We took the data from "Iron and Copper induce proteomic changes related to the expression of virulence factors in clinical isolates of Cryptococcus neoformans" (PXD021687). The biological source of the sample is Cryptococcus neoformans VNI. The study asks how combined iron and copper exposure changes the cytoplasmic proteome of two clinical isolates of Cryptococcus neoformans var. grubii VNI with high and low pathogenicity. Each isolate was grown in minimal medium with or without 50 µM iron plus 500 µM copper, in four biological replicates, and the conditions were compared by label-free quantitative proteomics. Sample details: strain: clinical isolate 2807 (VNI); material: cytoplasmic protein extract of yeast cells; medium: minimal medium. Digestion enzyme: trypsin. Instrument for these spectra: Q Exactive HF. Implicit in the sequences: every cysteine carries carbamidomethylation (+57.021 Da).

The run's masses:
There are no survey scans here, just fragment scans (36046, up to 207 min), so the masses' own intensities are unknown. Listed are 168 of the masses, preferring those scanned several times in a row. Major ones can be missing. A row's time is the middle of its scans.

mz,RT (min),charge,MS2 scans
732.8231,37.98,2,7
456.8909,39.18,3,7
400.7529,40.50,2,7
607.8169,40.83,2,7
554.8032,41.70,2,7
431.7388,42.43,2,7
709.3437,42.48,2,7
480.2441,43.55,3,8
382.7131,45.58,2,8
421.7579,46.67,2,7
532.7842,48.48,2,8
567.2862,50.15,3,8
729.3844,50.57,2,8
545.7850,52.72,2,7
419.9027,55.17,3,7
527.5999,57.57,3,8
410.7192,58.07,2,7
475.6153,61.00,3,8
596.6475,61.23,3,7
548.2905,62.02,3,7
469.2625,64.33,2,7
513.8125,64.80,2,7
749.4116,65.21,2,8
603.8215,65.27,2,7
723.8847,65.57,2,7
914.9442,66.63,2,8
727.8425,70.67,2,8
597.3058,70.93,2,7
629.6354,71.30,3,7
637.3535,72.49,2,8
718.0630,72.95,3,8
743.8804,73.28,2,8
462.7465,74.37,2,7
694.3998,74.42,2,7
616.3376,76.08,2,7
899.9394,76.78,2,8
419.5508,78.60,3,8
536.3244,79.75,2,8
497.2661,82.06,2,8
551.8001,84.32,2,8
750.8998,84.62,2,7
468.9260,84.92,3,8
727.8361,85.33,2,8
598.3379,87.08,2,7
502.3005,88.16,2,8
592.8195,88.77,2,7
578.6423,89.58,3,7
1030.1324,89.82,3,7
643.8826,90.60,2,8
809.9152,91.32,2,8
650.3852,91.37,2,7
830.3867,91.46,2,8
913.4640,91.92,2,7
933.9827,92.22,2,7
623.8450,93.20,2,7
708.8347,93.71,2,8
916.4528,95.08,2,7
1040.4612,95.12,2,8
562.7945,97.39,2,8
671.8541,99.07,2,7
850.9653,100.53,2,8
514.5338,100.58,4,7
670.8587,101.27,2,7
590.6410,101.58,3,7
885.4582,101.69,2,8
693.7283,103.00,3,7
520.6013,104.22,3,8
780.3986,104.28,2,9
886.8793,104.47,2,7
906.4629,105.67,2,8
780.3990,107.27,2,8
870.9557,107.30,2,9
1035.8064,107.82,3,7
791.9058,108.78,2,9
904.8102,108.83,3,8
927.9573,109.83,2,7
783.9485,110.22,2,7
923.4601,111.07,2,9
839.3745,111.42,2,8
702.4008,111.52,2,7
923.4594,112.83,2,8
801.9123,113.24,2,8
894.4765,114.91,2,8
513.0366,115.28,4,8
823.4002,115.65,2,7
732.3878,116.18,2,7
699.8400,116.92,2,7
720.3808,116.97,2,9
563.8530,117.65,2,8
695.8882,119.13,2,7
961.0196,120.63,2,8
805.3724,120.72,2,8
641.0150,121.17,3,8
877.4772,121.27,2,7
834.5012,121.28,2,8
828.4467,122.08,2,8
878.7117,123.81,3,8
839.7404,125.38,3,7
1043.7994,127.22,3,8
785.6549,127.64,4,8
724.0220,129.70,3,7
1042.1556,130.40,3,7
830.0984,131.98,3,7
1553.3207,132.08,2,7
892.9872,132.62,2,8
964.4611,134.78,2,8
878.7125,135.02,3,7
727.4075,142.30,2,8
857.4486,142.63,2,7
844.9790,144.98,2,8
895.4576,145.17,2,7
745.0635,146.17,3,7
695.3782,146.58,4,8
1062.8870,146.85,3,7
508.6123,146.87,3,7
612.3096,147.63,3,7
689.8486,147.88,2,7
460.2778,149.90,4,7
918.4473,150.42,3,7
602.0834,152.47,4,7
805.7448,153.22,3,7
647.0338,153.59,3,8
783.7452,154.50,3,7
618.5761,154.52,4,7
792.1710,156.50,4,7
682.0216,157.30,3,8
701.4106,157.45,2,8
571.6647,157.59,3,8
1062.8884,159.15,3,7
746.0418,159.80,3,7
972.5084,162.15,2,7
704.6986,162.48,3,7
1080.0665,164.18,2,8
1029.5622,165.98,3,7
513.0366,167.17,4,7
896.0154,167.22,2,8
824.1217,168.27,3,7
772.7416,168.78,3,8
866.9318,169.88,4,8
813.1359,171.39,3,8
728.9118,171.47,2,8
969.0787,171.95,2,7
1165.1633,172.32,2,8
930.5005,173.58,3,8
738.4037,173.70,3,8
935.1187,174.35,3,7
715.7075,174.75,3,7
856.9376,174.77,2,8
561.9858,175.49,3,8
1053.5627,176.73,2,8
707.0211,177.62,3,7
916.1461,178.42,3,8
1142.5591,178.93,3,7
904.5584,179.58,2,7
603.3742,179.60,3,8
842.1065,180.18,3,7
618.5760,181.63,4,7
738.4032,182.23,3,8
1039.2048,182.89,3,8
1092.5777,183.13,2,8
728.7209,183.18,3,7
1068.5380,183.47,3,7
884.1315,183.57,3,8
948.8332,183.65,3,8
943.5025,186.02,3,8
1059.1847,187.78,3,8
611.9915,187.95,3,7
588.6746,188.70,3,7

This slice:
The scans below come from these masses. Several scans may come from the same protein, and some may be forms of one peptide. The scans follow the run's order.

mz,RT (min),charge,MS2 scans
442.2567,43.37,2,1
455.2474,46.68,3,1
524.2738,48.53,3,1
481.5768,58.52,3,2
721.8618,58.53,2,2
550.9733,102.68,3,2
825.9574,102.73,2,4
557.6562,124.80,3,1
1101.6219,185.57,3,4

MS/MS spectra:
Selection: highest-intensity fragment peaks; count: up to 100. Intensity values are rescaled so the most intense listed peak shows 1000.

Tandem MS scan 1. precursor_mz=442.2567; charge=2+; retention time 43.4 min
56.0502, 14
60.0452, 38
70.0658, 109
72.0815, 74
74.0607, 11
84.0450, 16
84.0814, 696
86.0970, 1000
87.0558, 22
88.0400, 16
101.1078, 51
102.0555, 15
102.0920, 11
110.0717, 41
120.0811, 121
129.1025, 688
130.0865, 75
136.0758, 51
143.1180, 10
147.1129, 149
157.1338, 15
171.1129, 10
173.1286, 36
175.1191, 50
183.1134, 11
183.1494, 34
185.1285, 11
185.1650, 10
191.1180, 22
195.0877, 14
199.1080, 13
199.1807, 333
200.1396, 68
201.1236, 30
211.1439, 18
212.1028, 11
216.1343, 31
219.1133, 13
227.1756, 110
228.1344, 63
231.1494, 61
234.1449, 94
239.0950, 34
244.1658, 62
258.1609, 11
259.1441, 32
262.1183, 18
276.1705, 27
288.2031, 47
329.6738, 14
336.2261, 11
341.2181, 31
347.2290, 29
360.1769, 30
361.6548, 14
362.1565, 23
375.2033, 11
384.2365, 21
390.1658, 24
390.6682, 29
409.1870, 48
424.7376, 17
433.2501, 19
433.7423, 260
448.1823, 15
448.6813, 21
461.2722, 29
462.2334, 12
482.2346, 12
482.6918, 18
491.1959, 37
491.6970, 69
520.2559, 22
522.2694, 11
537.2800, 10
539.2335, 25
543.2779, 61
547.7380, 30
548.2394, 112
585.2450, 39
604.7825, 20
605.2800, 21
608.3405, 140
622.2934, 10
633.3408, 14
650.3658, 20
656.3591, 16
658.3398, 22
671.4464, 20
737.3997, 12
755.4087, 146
Assignments:
147.1129: y1 +K
234.1449: y2 +S
347.2290: y3 +L
461.2722: y4 +N
608.3405: y5 +F
755.4087: y6 +F
276.1705: b2 +KF
537.2800: b4 +FN
650.3658: b5 +L
737.3997: b6 +S
129.1025: y1-H2O
130.0865: y1-NH3
216.1343: y2-H2O
258.1609: b2-H2O
259.1441: b2-NH3
520.2559: b4-NH3
633.3408: b5-NH3
101.1078: a1
433.2501: parent-H2O++
433.7423: parent-NH3++
375.2033: int(FNL)
409.1870: int(FFN)
462.2334: int(FNLS)
522.2694: int(FFNL)
60.0452: imm. S
84.0814: imm. K-NH3
86.0970: imm. L/I
87.0558: imm. N
120.0811: imm. F
Candidate: KFFNLSK (confidence 99%)
Protein: 40S ribosomal protein S6 (CNAG_01152, J9VL75)

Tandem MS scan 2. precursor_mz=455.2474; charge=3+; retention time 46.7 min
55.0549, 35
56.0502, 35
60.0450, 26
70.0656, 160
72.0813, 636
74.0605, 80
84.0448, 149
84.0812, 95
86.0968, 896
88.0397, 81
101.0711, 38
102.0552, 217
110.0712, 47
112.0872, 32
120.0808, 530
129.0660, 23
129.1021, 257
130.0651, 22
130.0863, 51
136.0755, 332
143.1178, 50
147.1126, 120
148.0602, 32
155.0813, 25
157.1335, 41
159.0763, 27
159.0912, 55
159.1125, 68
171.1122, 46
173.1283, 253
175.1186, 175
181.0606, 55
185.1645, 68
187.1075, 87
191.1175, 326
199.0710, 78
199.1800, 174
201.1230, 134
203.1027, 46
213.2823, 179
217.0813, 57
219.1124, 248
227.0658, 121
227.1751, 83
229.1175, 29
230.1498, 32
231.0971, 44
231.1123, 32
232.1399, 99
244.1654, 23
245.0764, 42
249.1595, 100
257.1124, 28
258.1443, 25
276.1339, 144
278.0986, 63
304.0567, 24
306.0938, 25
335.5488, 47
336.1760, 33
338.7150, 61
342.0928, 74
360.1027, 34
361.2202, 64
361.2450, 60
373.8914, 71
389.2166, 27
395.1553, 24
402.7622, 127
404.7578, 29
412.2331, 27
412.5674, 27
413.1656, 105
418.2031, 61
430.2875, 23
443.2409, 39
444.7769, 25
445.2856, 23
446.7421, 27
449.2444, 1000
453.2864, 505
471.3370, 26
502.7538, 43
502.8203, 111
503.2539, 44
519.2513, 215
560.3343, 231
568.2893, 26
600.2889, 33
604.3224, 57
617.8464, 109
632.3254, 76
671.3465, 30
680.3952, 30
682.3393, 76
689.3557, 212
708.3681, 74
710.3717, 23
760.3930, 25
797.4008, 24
Assignments:
175.1186: y1 +R
430.2875: y3 +VR
338.7150: y5++ +FV
402.7622: y6++ +K
453.2864: y7++ +T
502.8203: y8++ +V
335.5488: y8+++
560.3343: y9++ +D
373.8914: y9+++
617.8464: y10++ +D
412.2331: y10+++
245.0764: b2 +ED
360.1027: b3 +D
444.7769: y7-NH3++
227.0658: b2-H2O
342.0928: b3-H2O
102.0552: a1
217.0813: a2
449.2444: parent-H2O+++
72.0813: imm. V
74.0605: imm. T
84.0448: imm. E-H2O
84.0812: imm. K-NH3
88.0397: imm. D
112.0872: imm. R-NH3
120.0808: imm. F
412.5674: y10+++ isotope
Candidate: EDDVTKFVVRR (confidence 99%)
Protein: 40S ribosomal protein S6 (CNAG_01152, J9VL75)

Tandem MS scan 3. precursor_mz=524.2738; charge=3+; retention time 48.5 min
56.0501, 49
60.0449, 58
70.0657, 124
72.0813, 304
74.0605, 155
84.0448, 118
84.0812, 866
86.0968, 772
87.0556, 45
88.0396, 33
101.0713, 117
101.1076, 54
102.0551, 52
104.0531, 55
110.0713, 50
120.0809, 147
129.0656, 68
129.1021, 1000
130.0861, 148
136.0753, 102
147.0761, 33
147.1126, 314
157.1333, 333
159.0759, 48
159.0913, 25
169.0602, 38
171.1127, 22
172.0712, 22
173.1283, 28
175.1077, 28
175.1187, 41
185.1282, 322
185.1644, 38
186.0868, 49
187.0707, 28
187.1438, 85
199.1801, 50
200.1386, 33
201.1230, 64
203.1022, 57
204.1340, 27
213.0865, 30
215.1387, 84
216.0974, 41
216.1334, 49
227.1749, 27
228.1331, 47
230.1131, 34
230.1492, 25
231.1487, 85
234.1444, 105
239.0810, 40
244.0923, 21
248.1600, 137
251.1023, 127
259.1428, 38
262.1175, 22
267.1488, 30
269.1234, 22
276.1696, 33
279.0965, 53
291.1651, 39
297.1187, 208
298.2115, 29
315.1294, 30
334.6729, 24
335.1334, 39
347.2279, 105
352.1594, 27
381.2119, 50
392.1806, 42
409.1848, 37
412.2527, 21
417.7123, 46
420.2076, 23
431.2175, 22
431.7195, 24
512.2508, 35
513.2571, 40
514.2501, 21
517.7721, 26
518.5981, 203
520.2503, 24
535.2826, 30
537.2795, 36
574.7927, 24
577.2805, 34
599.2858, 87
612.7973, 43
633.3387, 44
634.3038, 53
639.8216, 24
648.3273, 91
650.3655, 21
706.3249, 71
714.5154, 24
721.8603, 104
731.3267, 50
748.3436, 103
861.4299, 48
Relative to scan 1, this peptide measures about 687.30 Da heavier. Recurring here: that scan's b2, b4, b5 and y1.
Assignments:
147.1126: y1 +K
74.0605: y1++
248.1600: y2 +T
347.2279: y3 +V
577.2805: y5 +DD
706.3249: y6 +E
417.7123: y7++ +K
517.7721: y9++ +LS
574.7927: y10++ +N
648.3273: y11++ +F
721.8603: y12++ +F
276.1696: b2 +KF
537.2795: b4 +FN
650.3655: b5 +L
612.7973: b10++
129.1021: y1-H2O
130.0861: y1-NH3
230.1492: y2-H2O
259.1428: b2-NH3
520.2503: b4-NH3
633.3387: b5-NH3
101.1076: a1
518.5981: parent-NH3+++
409.1848: int(FFN)
60.0449: imm. S
72.0813: imm. V
84.0448: imm. E-H2O
84.0812: imm. K-NH3
86.0968: imm. L/I
87.0556: imm. N
88.0396: imm. D
102.0551: imm. E
120.0809: imm. F
Candidate: KFFNLSKEDDVTK (confidence 99%)
Protein: 40S ribosomal protein S6 (CNAG_01152, J9VL75)

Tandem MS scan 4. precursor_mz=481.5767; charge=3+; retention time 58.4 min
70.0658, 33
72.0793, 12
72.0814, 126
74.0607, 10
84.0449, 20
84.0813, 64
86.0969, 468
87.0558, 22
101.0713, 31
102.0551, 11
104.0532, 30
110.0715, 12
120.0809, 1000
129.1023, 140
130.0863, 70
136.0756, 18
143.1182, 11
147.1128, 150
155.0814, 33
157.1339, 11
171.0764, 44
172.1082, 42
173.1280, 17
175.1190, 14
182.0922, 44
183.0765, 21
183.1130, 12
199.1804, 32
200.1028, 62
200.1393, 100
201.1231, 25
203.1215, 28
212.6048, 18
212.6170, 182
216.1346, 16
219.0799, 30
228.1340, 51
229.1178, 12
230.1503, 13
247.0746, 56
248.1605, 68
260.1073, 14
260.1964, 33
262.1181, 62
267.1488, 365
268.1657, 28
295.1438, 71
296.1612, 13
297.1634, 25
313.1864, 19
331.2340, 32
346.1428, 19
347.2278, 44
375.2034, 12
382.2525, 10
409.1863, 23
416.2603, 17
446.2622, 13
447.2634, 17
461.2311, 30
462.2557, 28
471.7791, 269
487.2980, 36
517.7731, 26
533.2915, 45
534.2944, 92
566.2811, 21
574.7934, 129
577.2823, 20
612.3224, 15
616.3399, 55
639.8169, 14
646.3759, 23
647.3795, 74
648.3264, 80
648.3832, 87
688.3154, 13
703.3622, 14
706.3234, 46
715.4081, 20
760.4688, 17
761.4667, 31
Against scan 3, the neutral mass is about 128.09 Da lighter. Recurring here: that scan's y1++, y2, y3, y5, y6, y9++, y10++ and y11++. Shifted by that mass: scan 3's b4 to 409.1863 (b3 here).
Assignments:
147.1128: y1 +K
74.0607: y1++
248.1605: y2 +T
347.2278: y3 +V
462.2557: y4 +D
577.2823: y5 +D
706.3234: y6 +E
461.2311: y8++ +SK
517.7731: y9++ +L
574.7934: y10++ +N
648.3264: y11++ +F
295.1438: b2 +FF
409.1863: b3 +N
129.1023: y1-H2O
130.0863: y1-NH3
230.1503: y2-H2O
688.3154: y6-H2O
566.2811: y10-NH3++
639.8169: y11-NH3++
267.1488: a2
173.1280: int(LS-CO)
183.1130: int(LS-H2O)
200.1393: int(NL-CO)
201.1231: int(LS)
216.1346: int(SK)
228.1340: int(NL)
262.1181: int(FN)
375.2034: int(FNL)
72.0814: imm. V
84.0449: imm. E-H2O
84.0813: imm. K-NH3
86.0969: imm. L/I
87.0558: imm. N
102.0551: imm. E
120.0809: imm. F
Candidate: FFNLSKEDDVTK (confidence 99%)
Protein: 40S ribosomal protein S6 (CNAG_01152, J9VL75)

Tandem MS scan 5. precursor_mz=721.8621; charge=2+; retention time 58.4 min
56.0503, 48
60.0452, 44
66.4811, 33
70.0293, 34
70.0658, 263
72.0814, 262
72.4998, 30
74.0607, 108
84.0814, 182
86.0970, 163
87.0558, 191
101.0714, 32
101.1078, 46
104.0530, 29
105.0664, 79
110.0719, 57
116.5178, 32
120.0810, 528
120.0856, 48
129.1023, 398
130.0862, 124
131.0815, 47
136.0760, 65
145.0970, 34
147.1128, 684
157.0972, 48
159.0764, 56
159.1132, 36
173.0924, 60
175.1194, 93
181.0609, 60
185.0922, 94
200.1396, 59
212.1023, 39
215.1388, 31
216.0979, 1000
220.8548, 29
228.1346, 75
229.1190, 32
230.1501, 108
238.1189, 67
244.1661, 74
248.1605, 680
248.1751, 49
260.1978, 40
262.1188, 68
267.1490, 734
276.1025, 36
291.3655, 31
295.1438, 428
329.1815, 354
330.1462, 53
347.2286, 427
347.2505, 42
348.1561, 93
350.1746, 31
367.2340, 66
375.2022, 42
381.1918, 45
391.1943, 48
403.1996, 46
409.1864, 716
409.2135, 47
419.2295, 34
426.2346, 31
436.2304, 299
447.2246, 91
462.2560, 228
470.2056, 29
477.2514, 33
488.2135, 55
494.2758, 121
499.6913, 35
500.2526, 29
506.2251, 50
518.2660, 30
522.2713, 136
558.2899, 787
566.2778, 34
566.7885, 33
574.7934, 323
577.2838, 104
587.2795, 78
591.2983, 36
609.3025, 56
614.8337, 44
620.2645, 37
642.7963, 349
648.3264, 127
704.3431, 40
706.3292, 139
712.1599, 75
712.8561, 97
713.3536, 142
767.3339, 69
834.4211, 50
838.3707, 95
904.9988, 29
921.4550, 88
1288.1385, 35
The same neutral mass as scan 4, at another charge and at about the same time. The peaks in common include scan 4's y1, y2, y3, y4, y5, y6, y10++ and y11++.
Assignments:
147.1128: y1 +K
248.1605: y2 +T
347.2286: y3 +V
462.2560: y4 +D
577.2838: y5 +D
706.3292: y6 +E
834.4211: y7 +K
921.4550: y8 +S
574.7934: y10++ +NL
648.3264: y11++ +F
295.1438: b2 +FF
409.1864: b3 +N
522.2713: b4 +L
609.3025: b5 +S
129.1023: y1-H2O
130.0862: y1-NH3
230.1501: y2-H2O
566.2778: y10-NH3++
591.2983: b5-H2O
267.1490: a2
381.1918: a3
494.2758: a4
712.8561: parent-H2O++
713.3536: parent-NH3++
200.1396: int(NL-CO)
228.1346: int(NL)
262.1188: int(FN)
375.2022: int(FNL)
60.0452: imm. S
72.0814: imm. V
74.0607: imm. T
84.0814: imm. K-NH3
86.0970: imm. L/I
87.0558: imm. N
101.1078: imm. K
120.0810: imm. F
Candidate: FFNLSKEDDVTK (confidence 99%)
Protein: 40S ribosomal protein S6 (CNAG_01152, J9VL75)

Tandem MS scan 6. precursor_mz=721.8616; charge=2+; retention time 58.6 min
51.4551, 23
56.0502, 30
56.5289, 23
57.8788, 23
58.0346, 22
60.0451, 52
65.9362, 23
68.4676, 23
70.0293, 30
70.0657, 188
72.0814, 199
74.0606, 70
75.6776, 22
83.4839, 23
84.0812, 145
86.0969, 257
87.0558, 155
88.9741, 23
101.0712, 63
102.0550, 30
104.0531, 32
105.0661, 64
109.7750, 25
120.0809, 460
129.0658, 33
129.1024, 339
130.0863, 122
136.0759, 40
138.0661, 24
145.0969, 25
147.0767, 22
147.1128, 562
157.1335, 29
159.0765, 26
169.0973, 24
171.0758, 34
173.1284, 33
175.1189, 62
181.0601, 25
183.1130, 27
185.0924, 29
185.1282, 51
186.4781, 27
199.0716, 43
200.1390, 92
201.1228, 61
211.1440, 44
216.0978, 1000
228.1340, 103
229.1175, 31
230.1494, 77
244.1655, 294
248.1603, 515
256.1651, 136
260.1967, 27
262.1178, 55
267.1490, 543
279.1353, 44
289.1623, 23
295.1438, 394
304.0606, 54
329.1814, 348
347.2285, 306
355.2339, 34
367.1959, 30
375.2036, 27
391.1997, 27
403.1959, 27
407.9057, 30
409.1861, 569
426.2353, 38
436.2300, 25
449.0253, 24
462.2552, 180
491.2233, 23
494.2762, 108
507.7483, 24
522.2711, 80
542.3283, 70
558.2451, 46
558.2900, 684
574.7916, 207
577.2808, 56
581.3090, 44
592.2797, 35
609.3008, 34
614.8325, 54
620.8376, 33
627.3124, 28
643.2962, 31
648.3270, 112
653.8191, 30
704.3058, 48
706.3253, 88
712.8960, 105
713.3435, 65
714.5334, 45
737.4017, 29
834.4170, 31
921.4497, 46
Same neutral mass as scan 4, in a different charge state and at about the same time. The peaks in common include that scan's y1, y2, y3, y4, y5, y6, y10++ and y11++.
Assignments:
147.1128: y1 +K
248.1603: y2 +T
347.2285: y3 +V
462.2552: y4 +D
577.2808: y5 +D
706.3253: y6 +E
834.4170: y7 +K
921.4497: y8 +S
574.7916: y10++ +NL
648.3270: y11++ +F
295.1438: b2 +FF
409.1861: b3 +N
522.2711: b4 +L
609.3008: b5 +S
737.4017: b6 +K
129.1024: y1-H2O
130.0863: y1-NH3
230.1494: y2-H2O
592.2797: b5-NH3
267.1490: a2
494.2762: a4
581.3090: a5
713.3435: parent-NH3++
173.1284: int(LS-CO)
183.1130: int(LS-H2O)
200.1390: int(NL-CO)
201.1228: int(LS)
228.1340: int(NL)
262.1178: int(FN)
375.2036: int(FNL)
60.0451: imm. S
72.0814: imm. V
74.0606: imm. T
84.0812: imm. K-NH3
86.0969: imm. L/I
87.0558: imm. N
102.0550: imm. E
120.0809: imm. F
Candidate: FFNLSKEDDVTK (confidence 99%)
Protein: 40S ribosomal protein S6 (CNAG_01152, J9VL75)

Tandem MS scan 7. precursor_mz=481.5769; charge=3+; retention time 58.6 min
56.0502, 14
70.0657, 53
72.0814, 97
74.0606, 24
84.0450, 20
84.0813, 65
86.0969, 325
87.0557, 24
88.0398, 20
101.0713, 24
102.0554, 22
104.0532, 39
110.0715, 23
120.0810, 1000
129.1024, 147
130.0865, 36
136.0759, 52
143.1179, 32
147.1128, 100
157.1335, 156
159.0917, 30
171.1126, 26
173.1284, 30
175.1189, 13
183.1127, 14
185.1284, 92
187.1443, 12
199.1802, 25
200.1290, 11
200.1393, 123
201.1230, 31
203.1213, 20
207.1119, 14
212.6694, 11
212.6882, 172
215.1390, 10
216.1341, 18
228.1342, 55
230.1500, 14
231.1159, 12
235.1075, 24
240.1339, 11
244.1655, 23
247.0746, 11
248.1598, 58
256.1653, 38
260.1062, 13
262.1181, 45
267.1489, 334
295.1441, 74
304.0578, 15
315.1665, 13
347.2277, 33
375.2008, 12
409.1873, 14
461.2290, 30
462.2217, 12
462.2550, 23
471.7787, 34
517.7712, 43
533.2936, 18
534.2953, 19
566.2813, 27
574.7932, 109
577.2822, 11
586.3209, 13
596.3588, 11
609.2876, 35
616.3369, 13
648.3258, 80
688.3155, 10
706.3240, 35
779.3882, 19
Same neutral mass as scan 6, at another charge and at about the same time. Recurring here: that scan's y1, y2, y3, y4, y5, y6, y10++ and y11++.
Assignments:
147.1128: y1 +K
74.0606: y1++
248.1598: y2 +T
347.2277: y3 +V
462.2550: y4 +D
577.2822: y5 +D
706.3240: y6 +E
461.2290: y8++ +SK
517.7712: y9++ +L
574.7932: y10++ +N
648.3258: y11++ +F
295.1441: b2 +FF
409.1873: b3 +N
129.1024: y1-H2O
130.0865: y1-NH3
230.1500: y2-H2O
688.3155: y6-H2O
566.2813: y10-NH3++
267.1489: a2
173.1284: int(LS-CO)
183.1127: int(LS-H2O)
200.1393: int(NL-CO)
201.1230: int(LS)
216.1341: int(SK)
228.1342: int(NL)
262.1181: int(FN)
315.1665: int(NLS)
375.2008: int(FNL)
72.0814: imm. V
84.0450: imm. E-H2O
84.0813: imm. K-NH3
86.0969: imm. L/I
87.0557: imm. N
88.0398: imm. D
102.0554: imm. E
120.0810: imm. F
Candidate: FFNLSKEDDVTK (confidence 99%)
Protein: 40S ribosomal protein S6 (CNAG_01152, J9VL75)

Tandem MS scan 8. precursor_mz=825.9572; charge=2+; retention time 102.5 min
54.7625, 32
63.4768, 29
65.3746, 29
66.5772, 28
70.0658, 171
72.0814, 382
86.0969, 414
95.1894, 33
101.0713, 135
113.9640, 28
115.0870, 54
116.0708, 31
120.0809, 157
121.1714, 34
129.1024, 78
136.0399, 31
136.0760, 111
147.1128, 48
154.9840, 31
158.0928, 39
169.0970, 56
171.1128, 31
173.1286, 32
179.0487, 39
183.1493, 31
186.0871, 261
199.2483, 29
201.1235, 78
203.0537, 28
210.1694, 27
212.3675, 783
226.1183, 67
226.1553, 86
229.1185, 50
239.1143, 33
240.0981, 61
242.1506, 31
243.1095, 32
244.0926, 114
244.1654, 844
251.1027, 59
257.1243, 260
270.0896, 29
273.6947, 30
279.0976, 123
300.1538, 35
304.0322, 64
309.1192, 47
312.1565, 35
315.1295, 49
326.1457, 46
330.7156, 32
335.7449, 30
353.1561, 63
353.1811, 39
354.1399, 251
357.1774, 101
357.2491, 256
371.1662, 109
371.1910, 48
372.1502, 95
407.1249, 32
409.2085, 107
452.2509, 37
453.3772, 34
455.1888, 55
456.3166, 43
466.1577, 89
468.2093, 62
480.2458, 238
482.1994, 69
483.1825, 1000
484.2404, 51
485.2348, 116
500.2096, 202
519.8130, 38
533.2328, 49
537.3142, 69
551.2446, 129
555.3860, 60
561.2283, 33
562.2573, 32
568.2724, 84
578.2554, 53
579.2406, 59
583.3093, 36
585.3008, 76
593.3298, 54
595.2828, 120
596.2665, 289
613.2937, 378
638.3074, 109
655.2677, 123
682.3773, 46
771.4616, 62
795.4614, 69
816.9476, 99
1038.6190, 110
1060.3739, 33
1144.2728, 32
Assignments:
147.1128: y1 +K
244.1654: y2 +P
357.2491: y3 +L
456.3166: y4 +V
555.3860: y5 +V
771.4616: y7 +TD
1038.6190: y10 +PGL
519.8130: y10++
186.0871: b2 +QG
257.1243: b3 +A
371.1662: b4 +N
500.2096: b5 +E
613.2937: b6 +L
129.1024: y1-H2O
226.1553: y2-H2O
239.1143: b3-H2O
240.0981: b3-NH3
353.1561: b4-H2O
354.1399: b4-NH3
482.1994: b5-H2O
483.1825: b5-NH3
595.2828: b6-H2O
596.2665: b6-NH3
101.0713: a1
158.0928: a2
585.3008: a6
816.9476: parent-H2O++
171.1128: int(GL)
243.1095: int(GAN)
244.0926: int(NE)
315.1295: int(ANE)
357.1774: int(NEL)
372.1502: int(GANE)
484.2404: int(PGLTD)
583.3093: int(PGLTDV)
70.0658: imm. P
72.0814: imm. V
86.0969: imm. L/I
Candidate: QGANELPGLTDVVLPK (confidence 99%)
Protein: 40S ribosomal protein S6 (CNAG_01152, J9VL75)

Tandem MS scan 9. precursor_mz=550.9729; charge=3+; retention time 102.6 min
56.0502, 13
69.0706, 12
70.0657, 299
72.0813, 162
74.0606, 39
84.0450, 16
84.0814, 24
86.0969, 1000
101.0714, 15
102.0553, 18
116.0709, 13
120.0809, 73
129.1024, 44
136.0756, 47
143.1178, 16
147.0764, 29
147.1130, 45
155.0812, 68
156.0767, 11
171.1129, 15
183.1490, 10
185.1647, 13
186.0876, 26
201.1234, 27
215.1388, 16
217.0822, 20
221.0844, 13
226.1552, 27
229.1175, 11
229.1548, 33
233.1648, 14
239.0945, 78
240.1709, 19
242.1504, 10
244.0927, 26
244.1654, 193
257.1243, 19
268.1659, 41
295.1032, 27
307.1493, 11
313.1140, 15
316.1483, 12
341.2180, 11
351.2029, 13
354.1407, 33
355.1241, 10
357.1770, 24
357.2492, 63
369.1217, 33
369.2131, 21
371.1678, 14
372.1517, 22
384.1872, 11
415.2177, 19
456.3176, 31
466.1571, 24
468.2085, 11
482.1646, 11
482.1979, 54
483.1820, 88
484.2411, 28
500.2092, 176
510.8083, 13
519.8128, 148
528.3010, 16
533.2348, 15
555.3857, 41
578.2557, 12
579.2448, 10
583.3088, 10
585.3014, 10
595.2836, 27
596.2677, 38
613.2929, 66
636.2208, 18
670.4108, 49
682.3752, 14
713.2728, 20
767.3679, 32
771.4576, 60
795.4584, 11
The same neutral mass as scan 8, at another charge and at about the same time. Shared peaks include that scan's b6, y1, y2, y3, y4, y5, y7 and y10++.
Assignments:
147.1130: y1 +K
74.0606: y1++
244.1654: y2 +P
357.2492: y3 +L
456.3176: y4 +V
555.3857: y5 +V
670.4108: y6 +D
771.4576: y7 +T
519.8128: y10++ +PGL
186.0876: b2 +QG
257.1243: b3 +A
371.1678: b4 +N
500.2092: b5 +E
613.2929: b6 +L
767.3679: b8 +PG
129.1024: y1-H2O
226.1552: y2-H2O
510.8083: y10-H2O++
354.1407: b4-NH3
482.1979: b5-H2O
483.1820: b5-NH3
595.2836: b6-H2O
596.2677: b6-NH3
101.0714: a1
585.3014: a6
143.1178: int(GL-CO)
155.0812: int(PG)
171.1129: int(GL)
215.1388: int(LT)
217.0822: int(TD)
244.0927: int(NE)
268.1659: int(LPG)
316.1483: int(TDV)
357.1770: int(NEL)
369.2131: int(PGLT)
372.1517: int(GANE)
415.2177: int(TDVV)
484.2411: int(PGLTD)
583.3088: int(PGLTDV)
70.0657: imm. P
72.0813: imm. V
84.0450: imm. E-H2O
84.0814: imm. K-NH3
86.0969: imm. L/I
102.0553: imm. E
Candidate: QGANELPGLTDVVLPK (confidence 99%)
Protein: 40S ribosomal protein S6 (CNAG_01152, J9VL75)

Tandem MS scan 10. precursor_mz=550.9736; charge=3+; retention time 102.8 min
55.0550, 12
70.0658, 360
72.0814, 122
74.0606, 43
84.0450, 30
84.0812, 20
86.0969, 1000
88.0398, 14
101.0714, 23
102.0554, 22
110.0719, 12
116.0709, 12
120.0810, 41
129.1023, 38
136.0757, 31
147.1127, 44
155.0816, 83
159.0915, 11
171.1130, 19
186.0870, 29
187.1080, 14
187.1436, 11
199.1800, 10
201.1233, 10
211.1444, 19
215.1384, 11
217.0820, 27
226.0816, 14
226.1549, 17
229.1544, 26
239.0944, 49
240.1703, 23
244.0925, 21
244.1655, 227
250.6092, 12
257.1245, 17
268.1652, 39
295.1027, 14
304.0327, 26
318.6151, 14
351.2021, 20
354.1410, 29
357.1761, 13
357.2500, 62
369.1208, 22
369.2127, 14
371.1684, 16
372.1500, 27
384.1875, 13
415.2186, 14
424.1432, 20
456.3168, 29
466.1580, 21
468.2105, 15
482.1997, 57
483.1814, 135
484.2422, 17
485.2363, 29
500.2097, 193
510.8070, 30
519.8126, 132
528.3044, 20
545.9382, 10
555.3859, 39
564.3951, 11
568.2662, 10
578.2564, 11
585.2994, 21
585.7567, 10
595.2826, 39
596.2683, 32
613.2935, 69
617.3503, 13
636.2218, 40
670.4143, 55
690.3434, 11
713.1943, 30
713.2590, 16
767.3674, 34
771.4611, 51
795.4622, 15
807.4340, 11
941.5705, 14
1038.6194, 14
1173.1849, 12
The same neutral mass as scan 8, in a different charge state and at about the same time. Recurring here: that scan's y1, y2, y3, y4, y5, y7, y10 and y10++.
Assignments:
147.1127: y1 +K
74.0606: y1++
244.1655: y2 +P
357.2500: y3 +L
456.3168: y4 +V
555.3859: y5 +V
670.4143: y6 +D
771.4611: y7 +T
941.5705: y9 +GL
1038.6194: y10 +P
519.8126: y10++
186.0870: b2 +QG
257.1245: b3 +A
371.1684: b4 +N
500.2097: b5 +E
613.2935: b6 +L
767.3674: b8 +PG
129.1023: y1-H2O
226.1549: y2-H2O
510.8070: y10-H2O++
354.1410: b4-NH3
482.1997: b5-H2O
483.1814: b5-NH3
595.2826: b6-H2O
596.2683: b6-NH3
101.0714: a1
585.2994: a6
155.0816: int(PG)
171.1130: int(GL)
187.1436: int(LT-CO)
211.1444: int(LP)
215.1384: int(LT)
217.0820: int(TD)
226.0816: int(NE-H2O)
244.0925: int(NE)
268.1652: int(LPG)
357.1761: int(NEL)
369.2127: int(PGLT)
372.1500: int(GANE)
415.2186: int(TDVV)
484.2422: int(PGLTD)
70.0658: imm. P
72.0814: imm. V
84.0450: imm. E-H2O
84.0812: imm. K-NH3
86.0969: imm. L/I
88.0398: imm. D
102.0554: imm. E
Candidate: QGANELPGLTDVVLPK (confidence 99%)
Protein: 40S ribosomal protein S6 (CNAG_01152, J9VL75)

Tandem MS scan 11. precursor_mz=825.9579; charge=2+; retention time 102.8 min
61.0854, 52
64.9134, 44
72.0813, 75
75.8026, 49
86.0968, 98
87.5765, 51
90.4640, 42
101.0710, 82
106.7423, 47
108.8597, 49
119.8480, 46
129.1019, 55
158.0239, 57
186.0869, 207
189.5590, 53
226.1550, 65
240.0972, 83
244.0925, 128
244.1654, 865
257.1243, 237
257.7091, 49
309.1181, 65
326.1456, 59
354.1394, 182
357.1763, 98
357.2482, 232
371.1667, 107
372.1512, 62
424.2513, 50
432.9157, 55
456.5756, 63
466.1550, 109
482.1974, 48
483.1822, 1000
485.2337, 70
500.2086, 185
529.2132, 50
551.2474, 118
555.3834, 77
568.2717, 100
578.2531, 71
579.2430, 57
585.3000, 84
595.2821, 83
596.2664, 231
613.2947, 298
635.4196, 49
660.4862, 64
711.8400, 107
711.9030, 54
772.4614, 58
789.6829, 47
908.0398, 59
The same precursor as scan 8 and at about the same time. The peaks in common include that scan's b2, b3, b4, b5, b6, y2, y3 and y5.
Assignments:
244.1654: y2 +PK
357.2482: y3 +L
555.3834: y5 +VV
186.0869: b2 +QG
257.1243: b3 +A
371.1667: b4 +N
500.2086: b5 +E
613.2947: b6 +L
129.1019: y1-H2O
226.1550: y2-H2O
240.0972: b3-NH3
354.1394: b4-NH3
482.1974: b5-H2O
483.1822: b5-NH3
595.2821: b6-H2O
596.2664: b6-NH3
101.0710: a1
585.3000: a6
244.0925: int(NE)
357.1763: int(NEL)
372.1512: int(GANE)
72.0813: imm. V
86.0968: imm. L/I
Candidate: QGANELPGLTDVVLPK (confidence 99%)
Protein: 40S ribosomal protein S6 (CNAG_01152, J9VL75)

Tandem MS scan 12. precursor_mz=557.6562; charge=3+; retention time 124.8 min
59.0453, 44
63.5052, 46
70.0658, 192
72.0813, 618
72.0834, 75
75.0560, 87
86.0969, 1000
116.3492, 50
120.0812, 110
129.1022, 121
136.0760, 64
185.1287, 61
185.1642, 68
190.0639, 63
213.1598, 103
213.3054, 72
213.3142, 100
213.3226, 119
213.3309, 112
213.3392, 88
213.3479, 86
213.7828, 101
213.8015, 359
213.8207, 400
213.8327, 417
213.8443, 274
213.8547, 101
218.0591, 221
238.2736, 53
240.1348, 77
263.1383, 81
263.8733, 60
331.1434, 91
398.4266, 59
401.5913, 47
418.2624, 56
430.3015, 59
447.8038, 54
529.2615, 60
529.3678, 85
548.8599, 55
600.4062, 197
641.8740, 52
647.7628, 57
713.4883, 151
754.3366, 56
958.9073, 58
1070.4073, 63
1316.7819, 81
Assignments:
430.3015: y4
529.3678: y5 +V
600.4062: y6 +A
713.4883: y7 +L
218.0591: b2 +GC
331.1434: b3 +I
129.1022: y1-H2O
190.0639: a2
72.0813: imm. V
86.0969: imm. L/I
Candidate: GCIVGSDIGVLAVAIVK (confidence 90%)
Protein: 40S ribosomal protein S6 (CNAG_01152, J9VL75)

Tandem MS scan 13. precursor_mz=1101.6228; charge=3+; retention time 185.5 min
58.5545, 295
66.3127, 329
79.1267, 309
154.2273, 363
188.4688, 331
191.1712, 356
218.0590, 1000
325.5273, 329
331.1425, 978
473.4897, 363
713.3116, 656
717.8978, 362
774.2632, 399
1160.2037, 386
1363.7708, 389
Assignments:
218.0590: b2 +GC
331.1425: b3 +I
Candidate: GCIVGSDIGVLAVAIVKQGANELPGLTDVVLPK (confidence 60%) or anything else (confidence 40%)
Protein: 40S ribosomal protein S6 (CNAG_01152, J9VL75), if the peptide is right

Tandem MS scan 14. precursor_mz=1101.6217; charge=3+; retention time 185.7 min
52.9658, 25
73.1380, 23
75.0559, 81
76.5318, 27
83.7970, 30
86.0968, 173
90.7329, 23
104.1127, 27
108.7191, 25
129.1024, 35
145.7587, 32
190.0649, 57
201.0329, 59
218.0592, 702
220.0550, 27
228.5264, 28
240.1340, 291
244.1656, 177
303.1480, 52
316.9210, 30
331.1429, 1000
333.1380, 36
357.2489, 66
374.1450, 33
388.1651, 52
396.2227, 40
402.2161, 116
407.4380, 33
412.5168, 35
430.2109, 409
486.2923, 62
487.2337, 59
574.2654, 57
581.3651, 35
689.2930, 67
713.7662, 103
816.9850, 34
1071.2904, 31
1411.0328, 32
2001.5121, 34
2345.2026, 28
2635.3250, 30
Assignments:
244.1656: y2 +PK
357.2489: y3 +L
218.0592: b2 +GC
331.1429: b3 +I
430.2109: b4 +V
487.2337: b5 +G
574.2654: b6 +S
689.2930: b7 +D
129.1024: y1-H2O
190.0649: a2
303.1480: a3
402.2161: a4
86.0968: imm. L/I
Candidate: GCIVGSDIGVLAVAIVKQGANELPGLTDVVLPK (confidence 90%)
Protein: 40S ribosomal protein S6 (CNAG_01152, J9VL75)

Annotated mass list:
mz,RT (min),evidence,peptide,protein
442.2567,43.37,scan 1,KFFNLSK,40S ribosomal protein S6 (J9VL75)
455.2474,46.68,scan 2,EDDVTKFVVRR,40S ribosomal protein S6 (J9VL75)
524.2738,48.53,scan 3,KFFNLSKEDDVTK,40S ribosomal protein S6 (J9VL75)
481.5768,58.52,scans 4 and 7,FFNLSKEDDVTK,40S ribosomal protein S6 (J9VL75)
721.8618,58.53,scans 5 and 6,FFNLSKEDDVTK,40S ribosomal protein S6 (J9VL75)
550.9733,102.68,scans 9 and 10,QGANELPGLTDVVLPK,40S ribosomal protein S6 (J9VL75)
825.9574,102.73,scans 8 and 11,QGANELPGLTDVVLPK,40S ribosomal protein S6 (J9VL75)
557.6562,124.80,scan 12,GCIVGSDIGVLAVAIVK,40S ribosomal protein S6 (J9VL75)
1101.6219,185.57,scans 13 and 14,GCIVGSDIGVLAVAIVKQGANELPGLTDVVLPK,40S ribosomal protein S6 (J9VL75)

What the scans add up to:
- Scans 1, 2, 3, 4, 5, 6, 7, 8, 9, 10, 11, 12 and 14: 7 peptides of 40S ribosomal protein S6 (CNAG_01152, J9VL75). These scans cover residues 99-131 and 143-160 of its 237 residues. Scan 13 may belong here too.